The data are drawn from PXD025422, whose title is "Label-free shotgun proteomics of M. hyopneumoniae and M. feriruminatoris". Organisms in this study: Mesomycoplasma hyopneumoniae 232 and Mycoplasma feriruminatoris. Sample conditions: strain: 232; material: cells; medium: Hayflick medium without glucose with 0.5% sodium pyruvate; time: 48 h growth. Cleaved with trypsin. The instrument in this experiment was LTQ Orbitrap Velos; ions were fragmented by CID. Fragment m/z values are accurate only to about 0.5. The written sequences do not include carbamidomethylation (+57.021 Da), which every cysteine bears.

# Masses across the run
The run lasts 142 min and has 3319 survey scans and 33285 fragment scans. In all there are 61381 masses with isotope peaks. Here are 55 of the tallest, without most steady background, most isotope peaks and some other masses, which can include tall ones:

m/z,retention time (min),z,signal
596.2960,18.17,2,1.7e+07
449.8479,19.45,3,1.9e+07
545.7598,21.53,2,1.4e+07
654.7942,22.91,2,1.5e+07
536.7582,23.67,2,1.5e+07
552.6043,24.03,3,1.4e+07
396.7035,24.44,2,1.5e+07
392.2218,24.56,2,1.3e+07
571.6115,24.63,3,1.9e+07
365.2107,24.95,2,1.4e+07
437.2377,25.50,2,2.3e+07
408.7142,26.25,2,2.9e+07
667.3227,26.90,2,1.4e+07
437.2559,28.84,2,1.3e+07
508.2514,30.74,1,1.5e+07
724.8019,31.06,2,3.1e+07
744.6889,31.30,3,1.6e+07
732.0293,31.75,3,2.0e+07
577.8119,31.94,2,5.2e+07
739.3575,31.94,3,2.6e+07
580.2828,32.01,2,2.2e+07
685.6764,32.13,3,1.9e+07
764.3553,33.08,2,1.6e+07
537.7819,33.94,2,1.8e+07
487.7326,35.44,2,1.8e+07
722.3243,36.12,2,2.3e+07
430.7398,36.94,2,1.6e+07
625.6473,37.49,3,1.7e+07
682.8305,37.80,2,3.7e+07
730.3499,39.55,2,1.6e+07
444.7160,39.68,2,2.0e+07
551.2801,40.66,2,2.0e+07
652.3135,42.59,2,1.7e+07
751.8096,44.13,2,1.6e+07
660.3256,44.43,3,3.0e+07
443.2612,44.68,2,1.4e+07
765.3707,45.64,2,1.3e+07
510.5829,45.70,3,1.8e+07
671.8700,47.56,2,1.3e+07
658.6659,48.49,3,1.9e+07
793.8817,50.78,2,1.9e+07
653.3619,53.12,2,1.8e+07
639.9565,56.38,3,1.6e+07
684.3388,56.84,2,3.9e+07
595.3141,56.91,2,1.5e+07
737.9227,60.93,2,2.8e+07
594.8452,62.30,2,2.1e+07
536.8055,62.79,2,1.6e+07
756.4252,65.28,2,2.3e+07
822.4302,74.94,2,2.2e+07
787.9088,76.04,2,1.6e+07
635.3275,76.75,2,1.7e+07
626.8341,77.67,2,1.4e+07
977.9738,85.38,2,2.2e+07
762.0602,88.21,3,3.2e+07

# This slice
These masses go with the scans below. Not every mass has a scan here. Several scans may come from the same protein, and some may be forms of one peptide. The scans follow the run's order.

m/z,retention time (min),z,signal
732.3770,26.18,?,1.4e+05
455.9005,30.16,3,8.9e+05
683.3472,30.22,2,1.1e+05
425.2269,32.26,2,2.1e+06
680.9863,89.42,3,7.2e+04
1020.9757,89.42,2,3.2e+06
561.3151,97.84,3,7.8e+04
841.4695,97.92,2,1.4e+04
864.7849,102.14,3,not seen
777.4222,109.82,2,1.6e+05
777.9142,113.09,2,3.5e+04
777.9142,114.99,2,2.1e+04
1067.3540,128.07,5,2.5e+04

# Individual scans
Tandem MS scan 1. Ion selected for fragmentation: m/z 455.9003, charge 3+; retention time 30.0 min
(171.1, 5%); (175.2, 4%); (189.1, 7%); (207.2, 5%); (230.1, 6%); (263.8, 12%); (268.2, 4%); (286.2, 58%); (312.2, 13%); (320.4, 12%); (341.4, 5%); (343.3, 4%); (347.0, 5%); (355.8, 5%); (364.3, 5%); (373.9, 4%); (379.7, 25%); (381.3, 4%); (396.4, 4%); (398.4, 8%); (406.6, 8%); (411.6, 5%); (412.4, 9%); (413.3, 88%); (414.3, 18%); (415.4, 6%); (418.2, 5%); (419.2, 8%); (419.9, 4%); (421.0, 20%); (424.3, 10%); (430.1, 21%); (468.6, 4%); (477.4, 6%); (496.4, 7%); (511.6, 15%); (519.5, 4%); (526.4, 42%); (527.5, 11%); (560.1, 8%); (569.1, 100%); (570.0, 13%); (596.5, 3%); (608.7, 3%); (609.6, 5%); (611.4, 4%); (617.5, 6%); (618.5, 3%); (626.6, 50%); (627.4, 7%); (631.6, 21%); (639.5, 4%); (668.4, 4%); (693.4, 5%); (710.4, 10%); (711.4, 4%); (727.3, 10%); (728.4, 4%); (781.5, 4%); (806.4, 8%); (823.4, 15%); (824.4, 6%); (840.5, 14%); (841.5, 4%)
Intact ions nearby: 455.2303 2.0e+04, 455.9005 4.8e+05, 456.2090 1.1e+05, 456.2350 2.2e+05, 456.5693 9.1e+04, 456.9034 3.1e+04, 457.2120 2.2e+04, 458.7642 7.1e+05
Likeliest peptide: NDDRPEIITHR
Match confidence: very high, 99%
Other candidates: none
Source protein: Adenylate kinase (adk, Q601J4, Mesomycoplasma hyopneumoniae)
Peak identities:
175.2 y1
312.2 y2
413.3 y3
526.4 y4
263.8 y4^2+
639.5 y5
320.4 y5^2+
511.6 y8^2+
569.1 y9^2+
379.7 y9^3+
626.6 y10^2+
230.1 b2
727.3 b6
364.3 b6^2+
840.5 b7
421.0 b7^2+
477.4 b8^2+
596.5 b10^2+
424.3 y7-18^2+
710.4 b6-17
823.4 b7-17
414.3 y3 isotope
527.5 y4 isotope
711.4 b6-17 isotope
728.4 b6 isotope
824.4 b7-17 isotope
841.5 b7 isotope

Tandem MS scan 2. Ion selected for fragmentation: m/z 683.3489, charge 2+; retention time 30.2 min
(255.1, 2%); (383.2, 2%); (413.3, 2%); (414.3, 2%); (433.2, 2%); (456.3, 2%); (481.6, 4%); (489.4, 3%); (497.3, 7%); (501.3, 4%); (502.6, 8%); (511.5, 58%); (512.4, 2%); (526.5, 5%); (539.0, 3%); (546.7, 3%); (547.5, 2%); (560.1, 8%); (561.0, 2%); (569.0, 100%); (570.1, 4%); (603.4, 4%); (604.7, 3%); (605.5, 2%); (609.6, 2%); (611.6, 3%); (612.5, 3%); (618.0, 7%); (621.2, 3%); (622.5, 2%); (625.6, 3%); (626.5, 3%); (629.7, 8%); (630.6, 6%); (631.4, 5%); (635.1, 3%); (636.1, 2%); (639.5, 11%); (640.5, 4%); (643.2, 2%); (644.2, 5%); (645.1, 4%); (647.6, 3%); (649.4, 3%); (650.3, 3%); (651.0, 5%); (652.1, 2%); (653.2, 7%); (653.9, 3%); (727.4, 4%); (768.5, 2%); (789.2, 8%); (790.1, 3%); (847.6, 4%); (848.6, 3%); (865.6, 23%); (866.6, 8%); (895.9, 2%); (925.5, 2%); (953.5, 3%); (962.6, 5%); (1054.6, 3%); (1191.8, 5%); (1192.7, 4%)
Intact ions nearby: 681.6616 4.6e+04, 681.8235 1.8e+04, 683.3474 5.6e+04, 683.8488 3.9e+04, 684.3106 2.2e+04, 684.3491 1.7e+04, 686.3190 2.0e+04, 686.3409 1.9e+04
Same neutral mass as scan 1, in a different charge state and at about the same time. Shared peaks include that scan's b6, y3, y4, y5, y8^2+ and y9^2+.
Likeliest peptide: NDDRPEIITHR
Match confidence: very high, 99%
Other candidates: none
Source protein: Adenylate kinase (adk, Q601J4, Mesomycoplasma hyopneumoniae)
Peak identities:
413.3 y3
526.5 y4
639.5 y5
768.5 y6
865.6 y7
511.5 y8^2+
569.0 y9^2+
501.3 b4
727.4 b6
953.5 b8
1054.6 b9
1191.8 b10
622.5 y5-17
847.6 y7-18
502.6 y8-18^2+
560.1 y9-18^2+
925.5 a8
640.5 y5 isotope
866.6 y7 isotope
1192.7 b10 isotope

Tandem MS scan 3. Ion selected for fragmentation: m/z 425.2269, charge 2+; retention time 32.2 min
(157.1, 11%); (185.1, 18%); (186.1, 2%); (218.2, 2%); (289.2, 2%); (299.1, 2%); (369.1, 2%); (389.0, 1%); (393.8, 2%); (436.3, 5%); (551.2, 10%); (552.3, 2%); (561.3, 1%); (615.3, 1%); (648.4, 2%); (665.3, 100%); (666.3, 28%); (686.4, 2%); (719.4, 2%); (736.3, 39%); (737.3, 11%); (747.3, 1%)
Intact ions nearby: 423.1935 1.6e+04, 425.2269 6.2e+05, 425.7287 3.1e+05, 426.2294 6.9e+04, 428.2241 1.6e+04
Likeliest peptide: IANDFAAK
Match confidence: very high, 99%
Other candidates: none
Source protein: Protein p97 cilium adhesin (P97, Q601L9, Mesomycoplasma hyopneumoniae)
Peak identities:
289.2 y3
436.3 y4
551.2 y5
665.3 y6
736.3 y7
185.1 b2
299.1 b3
648.4 y6-17
719.4 y7-17
157.1 a2
552.3 y5 isotope
666.3 y6 isotope
737.3 y7 isotope

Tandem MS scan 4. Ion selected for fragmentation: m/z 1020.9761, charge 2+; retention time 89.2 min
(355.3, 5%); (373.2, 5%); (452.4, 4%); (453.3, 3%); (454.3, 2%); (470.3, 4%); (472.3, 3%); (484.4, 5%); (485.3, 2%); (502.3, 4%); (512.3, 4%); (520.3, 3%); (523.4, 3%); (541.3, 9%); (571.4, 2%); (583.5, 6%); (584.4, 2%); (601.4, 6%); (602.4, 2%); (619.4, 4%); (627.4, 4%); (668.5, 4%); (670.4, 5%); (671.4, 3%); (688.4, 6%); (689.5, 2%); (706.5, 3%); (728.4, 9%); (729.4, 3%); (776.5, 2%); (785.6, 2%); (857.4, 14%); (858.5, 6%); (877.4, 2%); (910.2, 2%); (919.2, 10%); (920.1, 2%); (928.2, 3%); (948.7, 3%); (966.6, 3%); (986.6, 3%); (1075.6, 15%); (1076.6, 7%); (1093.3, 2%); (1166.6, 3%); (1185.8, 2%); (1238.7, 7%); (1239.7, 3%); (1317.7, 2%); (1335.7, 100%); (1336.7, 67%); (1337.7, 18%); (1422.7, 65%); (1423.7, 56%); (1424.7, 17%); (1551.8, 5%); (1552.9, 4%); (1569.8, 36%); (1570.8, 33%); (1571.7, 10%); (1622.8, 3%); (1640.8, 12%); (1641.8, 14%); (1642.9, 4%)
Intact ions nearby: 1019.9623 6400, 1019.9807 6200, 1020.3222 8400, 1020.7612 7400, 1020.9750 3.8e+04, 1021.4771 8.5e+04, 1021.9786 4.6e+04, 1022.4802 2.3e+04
Likeliest peptide: VSTLAFSPYAFETDSDYK
Match confidence: very high, 99%
Other candidates: none
Source protein: Protein p97 cilium adhesin (P97, Q601L9, Mesomycoplasma hyopneumoniae)
Peak identities:
512.3 y4
627.4 y5
728.4 y6
857.4 y7
1075.6 y9
1238.7 y10
1335.7 y11
668.5 y11^2+
1422.7 y12
1569.8 y13
1640.8 y14
472.3 b5
619.4 b6
706.5 b7
966.6 b9
986.6 y8-18
1317.7 y11-18
1551.8 y13-18
1622.8 y14-18
919.2 y16-18^2+
601.4 b6-18
688.4 b7-18
948.7 b9-18
729.4 y6 isotope
858.5 y7 isotope
1076.6 y9 isotope
1239.7 y10 isotope
1336.7 y11 isotope
1423.7 y12 isotope
1552.9 y13-18 isotope
1570.8 y13 isotope
1641.8 y14 isotope

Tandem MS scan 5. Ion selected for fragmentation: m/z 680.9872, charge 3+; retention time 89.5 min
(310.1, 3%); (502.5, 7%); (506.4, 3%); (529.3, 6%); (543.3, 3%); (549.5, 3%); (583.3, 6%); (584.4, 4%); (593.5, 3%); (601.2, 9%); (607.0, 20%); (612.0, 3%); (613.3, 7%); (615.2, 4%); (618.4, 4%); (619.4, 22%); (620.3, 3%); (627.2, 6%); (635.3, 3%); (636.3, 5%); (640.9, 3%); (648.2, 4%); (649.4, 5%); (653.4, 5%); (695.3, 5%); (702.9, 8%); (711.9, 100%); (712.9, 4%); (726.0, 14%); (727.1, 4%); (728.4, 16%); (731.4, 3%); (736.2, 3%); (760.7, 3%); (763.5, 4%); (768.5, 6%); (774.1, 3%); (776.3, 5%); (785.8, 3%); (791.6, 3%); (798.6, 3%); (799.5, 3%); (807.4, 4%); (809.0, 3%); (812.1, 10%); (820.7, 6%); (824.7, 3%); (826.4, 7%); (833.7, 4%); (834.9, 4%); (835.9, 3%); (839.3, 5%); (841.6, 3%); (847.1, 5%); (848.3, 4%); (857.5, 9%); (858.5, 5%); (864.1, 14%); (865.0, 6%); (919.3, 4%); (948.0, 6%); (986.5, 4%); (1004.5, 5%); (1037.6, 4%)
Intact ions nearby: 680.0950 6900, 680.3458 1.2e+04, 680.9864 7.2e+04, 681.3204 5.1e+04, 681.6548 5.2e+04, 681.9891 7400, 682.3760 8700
Same neutral mass as scan 4, in a different charge state and at about the same time. Recurring here: scan 4's b6, y5 and y6.
Likeliest peptide: VSTLAFSPYAFETDSDYK
Match confidence: high, 90%
Other candidates: none
Source protein: Protein p97 cilium adhesin (P97, Q601L9, Mesomycoplasma hyopneumoniae)
Peak identities:
627.2 y5
728.4 y6
1004.5 y8
711.9 y12^2+
619.4 b6
1037.6 b10
986.5 y8-18
702.9 y12-18^2+
812.1 y14-18^2+
857.5 y7 or b16-18^2+
620.3 b6 isotope

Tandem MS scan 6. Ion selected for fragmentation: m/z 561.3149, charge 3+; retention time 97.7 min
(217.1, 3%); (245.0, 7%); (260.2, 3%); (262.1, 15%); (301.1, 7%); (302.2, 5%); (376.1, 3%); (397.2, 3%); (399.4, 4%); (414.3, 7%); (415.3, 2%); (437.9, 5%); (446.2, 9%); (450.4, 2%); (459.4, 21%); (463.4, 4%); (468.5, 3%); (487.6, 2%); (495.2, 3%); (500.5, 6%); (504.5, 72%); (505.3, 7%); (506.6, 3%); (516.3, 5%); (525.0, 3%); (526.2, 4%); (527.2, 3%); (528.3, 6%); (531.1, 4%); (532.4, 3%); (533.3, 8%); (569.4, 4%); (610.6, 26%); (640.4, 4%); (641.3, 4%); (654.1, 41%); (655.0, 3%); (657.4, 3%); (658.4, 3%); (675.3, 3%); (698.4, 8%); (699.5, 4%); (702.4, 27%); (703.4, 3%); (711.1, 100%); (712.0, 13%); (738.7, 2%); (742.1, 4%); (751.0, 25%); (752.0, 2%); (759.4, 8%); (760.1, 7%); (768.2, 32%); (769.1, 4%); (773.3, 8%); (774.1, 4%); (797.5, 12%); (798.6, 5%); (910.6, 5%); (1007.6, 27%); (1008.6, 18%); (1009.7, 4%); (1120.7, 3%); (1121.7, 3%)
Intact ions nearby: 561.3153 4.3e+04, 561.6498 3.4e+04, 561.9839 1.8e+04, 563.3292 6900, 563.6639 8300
Likeliest peptide: FNNSVIPIVEFFKK
Match confidence: very high, 99%
Other candidates: none
Source protein: Adenylate kinase (adk, Q601J4, Mesomycoplasma hyopneumoniae)
Peak identities:
569.4 y4
698.4 y5
797.5 y6
910.6 y7
1007.6 y8
504.5 y8^2+
1120.7 y9
610.6 y10^2+
654.1 y11^2+
711.1 y12^2+
768.2 y13^2+
262.1 b2
376.1 b3
463.4 b4
675.3 b6
446.2 b4-17
657.4 b6-18
658.4 b6-17
699.5 y5 isotope
798.6 y6 isotope
1008.6 y8 isotope

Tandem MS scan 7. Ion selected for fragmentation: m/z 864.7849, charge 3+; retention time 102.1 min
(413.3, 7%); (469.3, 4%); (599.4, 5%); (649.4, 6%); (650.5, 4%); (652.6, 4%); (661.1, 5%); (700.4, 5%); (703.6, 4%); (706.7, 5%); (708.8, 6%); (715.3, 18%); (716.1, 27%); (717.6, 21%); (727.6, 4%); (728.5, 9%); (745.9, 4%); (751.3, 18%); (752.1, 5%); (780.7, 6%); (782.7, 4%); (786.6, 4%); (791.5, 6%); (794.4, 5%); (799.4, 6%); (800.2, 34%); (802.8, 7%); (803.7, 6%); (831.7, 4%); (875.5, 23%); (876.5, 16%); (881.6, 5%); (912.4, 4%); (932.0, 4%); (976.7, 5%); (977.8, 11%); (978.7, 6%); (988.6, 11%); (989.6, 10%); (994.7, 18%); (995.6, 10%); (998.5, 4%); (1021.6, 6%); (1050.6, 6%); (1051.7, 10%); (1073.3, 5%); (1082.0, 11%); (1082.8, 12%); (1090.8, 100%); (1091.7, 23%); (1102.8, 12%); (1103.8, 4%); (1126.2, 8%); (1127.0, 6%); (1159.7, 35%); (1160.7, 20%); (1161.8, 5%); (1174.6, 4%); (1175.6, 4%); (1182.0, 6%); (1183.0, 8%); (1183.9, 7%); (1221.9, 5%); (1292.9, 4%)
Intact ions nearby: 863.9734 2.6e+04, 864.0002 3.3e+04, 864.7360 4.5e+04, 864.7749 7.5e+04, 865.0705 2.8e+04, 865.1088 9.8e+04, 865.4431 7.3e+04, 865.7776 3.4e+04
Likeliest peptide: LNNAPENKLPN(deam)NLGN(deam)IFKFSFAK
Match confidence: very low, 20%
Other candidates: LNNAPENKLPNN(deam)LGN(deam)IFKFSFAK - very low, 10%
Too few site-determining ions to place the modification firmly.
Source protein: a variant or close relative of Protein p97 cilium adhesin (P97, Q601L9, Mesomycoplasma hyopneumoniae), if the peptide is right
Peak identities under the best match:
599.4 y5
1102.8 y9
1159.7 y10
800.2 y14^2+
977.8 y17^2+
1090.8 y19^2+
1126.2 y20^2+
413.3 b4
881.6 b8
994.7 b9
661.1 b12^2+
717.6 b13^2+
976.7 b9-18
988.6 b18-18^2+
751.3 y20^3+ or y13^2+
995.6 b9 isotope
1103.8 y9 isotope
1160.7 y10 isotope

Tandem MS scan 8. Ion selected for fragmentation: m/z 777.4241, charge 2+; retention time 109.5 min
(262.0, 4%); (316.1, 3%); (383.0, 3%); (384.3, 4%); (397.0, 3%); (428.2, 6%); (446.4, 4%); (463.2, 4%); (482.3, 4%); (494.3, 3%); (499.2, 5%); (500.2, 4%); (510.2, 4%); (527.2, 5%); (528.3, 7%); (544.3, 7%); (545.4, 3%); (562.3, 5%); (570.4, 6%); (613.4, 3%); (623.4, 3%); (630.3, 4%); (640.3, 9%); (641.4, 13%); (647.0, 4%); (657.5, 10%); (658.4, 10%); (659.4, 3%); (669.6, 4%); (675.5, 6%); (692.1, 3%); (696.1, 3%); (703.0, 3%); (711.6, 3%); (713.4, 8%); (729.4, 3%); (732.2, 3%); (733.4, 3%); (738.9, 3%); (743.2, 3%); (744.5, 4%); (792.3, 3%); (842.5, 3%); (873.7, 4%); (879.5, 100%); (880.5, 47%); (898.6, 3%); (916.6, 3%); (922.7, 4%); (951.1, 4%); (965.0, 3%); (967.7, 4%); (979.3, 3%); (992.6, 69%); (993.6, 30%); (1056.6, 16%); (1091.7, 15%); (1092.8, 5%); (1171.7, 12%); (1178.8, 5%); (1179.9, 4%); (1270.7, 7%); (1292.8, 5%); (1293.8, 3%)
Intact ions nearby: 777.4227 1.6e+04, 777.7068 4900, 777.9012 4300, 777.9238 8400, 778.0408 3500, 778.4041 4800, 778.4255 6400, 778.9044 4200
Against scan 6, the neutral mass is about 128.09 Da lighter. Recurring here: scan 6's b4 and b6. Moved by the same mass, divided by the ion's charge: scan 6's y5 to 570.4 (y4 here), y8 to 879.5 (y7 here), y9 to 992.6 (y8 here), y12^2+ to 647.0 (y11^2+ here).
Likeliest peptide: FNNSVIPIVEFFK
Match confidence: very high, 99%
Other candidates: none
Source protein: Adenylate kinase (adk, Q601J4, Mesomycoplasma hyopneumoniae)
Peak identities:
570.4 y4
879.5 y7
992.6 y8
1091.7 y9
1178.8 y10
1292.8 y11
647.0 y11^2+
463.2 b4
562.3 b5
675.5 b6
544.3 b5-18
657.5 b6-18
967.7 b9-17
880.5 y7 isotope
993.6 y8 isotope
1092.8 y9 isotope
1179.9 y10 isotope
1293.8 y11 isotope

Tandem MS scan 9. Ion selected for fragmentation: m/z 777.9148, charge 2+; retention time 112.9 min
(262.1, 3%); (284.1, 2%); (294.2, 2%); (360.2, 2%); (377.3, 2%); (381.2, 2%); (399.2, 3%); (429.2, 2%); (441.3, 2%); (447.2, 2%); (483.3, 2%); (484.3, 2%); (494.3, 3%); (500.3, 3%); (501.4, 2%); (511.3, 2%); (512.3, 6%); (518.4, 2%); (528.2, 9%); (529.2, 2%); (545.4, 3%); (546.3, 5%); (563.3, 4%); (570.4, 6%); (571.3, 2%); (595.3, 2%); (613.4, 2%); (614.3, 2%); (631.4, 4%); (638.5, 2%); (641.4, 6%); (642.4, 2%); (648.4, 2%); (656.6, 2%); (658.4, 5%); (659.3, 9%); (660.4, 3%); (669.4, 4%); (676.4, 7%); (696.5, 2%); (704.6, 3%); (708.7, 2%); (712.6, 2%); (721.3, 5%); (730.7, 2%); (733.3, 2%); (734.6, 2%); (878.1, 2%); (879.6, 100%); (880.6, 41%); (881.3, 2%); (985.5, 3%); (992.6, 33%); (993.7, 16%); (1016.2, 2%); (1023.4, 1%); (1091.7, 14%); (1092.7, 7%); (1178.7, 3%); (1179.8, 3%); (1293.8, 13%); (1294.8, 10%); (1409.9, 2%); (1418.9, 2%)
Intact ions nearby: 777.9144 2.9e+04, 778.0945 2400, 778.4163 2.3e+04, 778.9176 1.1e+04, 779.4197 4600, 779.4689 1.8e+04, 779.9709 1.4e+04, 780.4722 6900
Compared with scan 8, this peptide measures about 0.98 Da heavier. The peaks in common include scan 8's y4, y7, y8, y9 and y10.
Likeliest peptide: FNN(deam)SVIPIVEFFK
Match confidence: high, 95%
Other candidates: none
Source protein: Adenylate kinase (adk, Q601J4, Mesomycoplasma hyopneumoniae)
Peak identities:
441.3 y3
570.4 y4
669.4 y5
879.6 y7
992.6 y8
1091.7 y9
1178.7 y10
1293.8 y11
704.6 y12^2+
262.1 b2
377.3 b3
563.3 b5
676.4 b6
985.5 b9
638.5 y11-18^2+
360.2 b3-17
447.2 b4-17
545.4 b5-18
546.3 b5-17
658.4 b6-18
659.3 b6-17
571.3 y4 isotope
660.4 b6-17 isotope
880.6 y7 isotope
993.7 y8 isotope
1092.7 y9 isotope
1179.8 y10 isotope
1294.8 y11 isotope

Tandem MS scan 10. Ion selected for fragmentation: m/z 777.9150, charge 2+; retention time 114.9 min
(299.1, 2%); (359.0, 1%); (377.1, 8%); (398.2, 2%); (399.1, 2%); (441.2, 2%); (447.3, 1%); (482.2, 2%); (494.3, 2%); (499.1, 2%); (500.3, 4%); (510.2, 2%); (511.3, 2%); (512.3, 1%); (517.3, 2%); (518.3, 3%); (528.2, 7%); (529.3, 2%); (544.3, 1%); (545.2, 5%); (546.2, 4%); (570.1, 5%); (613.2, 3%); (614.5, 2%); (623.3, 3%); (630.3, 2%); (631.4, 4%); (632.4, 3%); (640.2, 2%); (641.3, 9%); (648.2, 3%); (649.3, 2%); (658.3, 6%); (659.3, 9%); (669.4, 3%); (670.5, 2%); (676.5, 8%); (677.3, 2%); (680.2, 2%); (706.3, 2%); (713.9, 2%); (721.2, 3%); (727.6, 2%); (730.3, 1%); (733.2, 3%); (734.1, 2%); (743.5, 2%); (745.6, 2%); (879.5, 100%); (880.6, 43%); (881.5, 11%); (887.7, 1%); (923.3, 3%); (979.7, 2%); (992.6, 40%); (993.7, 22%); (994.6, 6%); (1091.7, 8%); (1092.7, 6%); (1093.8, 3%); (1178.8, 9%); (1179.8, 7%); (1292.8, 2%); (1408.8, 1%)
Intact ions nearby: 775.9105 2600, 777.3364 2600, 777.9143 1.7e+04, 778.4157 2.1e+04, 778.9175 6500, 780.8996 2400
The same precursor as scan 9, but 2 min later. A modification may sit on another residue here, which would move the fragments between the two sites. Recurring here: that scan's b3, b6, y3, y5, y7, y8, y9 and y10.
Likeliest peptide: FN(deam)NSVIPIVEFFK
Match confidence: high, 85%
Other candidates: FNN(deam)SVIPIVEFFK - very low, 10%
Too few site-determining ions to place the modification firmly.
Source protein: Adenylate kinase (adk, Q601J4, Mesomycoplasma hyopneumoniae)
Peak identities under the best match:
441.2 y3
669.4 y5
879.5 y7
992.6 y8
1091.7 y9
1178.8 y10
377.1 b3
676.5 b6
545.2 b5-18
658.3 b6-18
659.3 b6-17
677.3 b6 isotope
880.6 y7 isotope
993.7 y8 isotope
1092.7 y9 isotope
1179.8 y10 isotope

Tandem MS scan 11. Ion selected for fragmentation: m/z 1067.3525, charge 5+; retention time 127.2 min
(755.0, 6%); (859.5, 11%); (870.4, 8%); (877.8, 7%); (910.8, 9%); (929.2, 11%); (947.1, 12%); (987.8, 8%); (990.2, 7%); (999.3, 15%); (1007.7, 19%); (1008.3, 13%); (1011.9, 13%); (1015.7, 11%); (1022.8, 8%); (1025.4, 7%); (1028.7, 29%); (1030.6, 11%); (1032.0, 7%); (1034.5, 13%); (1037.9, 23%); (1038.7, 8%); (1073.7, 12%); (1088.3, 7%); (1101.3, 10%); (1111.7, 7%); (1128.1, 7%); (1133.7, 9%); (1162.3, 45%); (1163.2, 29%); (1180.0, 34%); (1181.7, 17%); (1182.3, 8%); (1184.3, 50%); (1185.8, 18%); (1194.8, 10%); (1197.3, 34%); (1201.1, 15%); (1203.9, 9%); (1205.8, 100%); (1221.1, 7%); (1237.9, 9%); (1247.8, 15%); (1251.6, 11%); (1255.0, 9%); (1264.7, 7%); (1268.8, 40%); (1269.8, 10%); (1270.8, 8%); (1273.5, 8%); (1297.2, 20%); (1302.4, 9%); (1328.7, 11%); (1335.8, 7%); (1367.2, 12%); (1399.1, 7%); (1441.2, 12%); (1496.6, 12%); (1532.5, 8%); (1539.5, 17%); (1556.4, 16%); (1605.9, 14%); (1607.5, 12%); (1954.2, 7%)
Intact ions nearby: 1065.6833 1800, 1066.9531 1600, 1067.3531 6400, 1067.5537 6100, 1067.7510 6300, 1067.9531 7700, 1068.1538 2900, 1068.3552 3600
Likeliest peptide: no reliable match

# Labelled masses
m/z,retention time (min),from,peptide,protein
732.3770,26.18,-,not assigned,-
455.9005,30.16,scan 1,NDDRPEIITHR,adk
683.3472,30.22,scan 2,NDDRPEIITHR,adk
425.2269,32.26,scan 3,IANDFAAK,P97
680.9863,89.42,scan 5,VSTLAFSPYAFETDSDYK,P97
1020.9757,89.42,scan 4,VSTLAFSPYAFETDSDYK,P97
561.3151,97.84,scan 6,FNNSVIPIVEFFKK,adk
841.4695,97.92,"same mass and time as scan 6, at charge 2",FNNSVIPIVEFFKK,adk
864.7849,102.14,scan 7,LNNAPENKLPN(deam)NLGN(deam)IFKFSFAK (only a guess),"a variant or close relative of P97, if the peptide is right"
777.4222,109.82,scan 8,FNNSVIPIVEFFK,adk
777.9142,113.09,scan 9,FNN(deam)SVIPIVEFFK,adk
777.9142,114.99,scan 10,FN(deam)NSVIPIVEFFK (site uncertain),adk
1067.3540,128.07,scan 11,not assigned,-

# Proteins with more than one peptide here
- Scans 1, 2, 6, 8, 9 and 10: 3 peptides of Adenylate kinase (adk, Q601J4, Mesomycoplasma hyopneumoniae). These scans cover residues 161-171 and 175-188 of its 212 residues.
- Scans 3, 4 and 5: 2 peptides of Protein p97 cilium adhesin (P97, Q601L9, Mesomycoplasma hyopneumoniae). These scans cover residues 42-67 of its 1108 residues. Scan 7 may belong here too.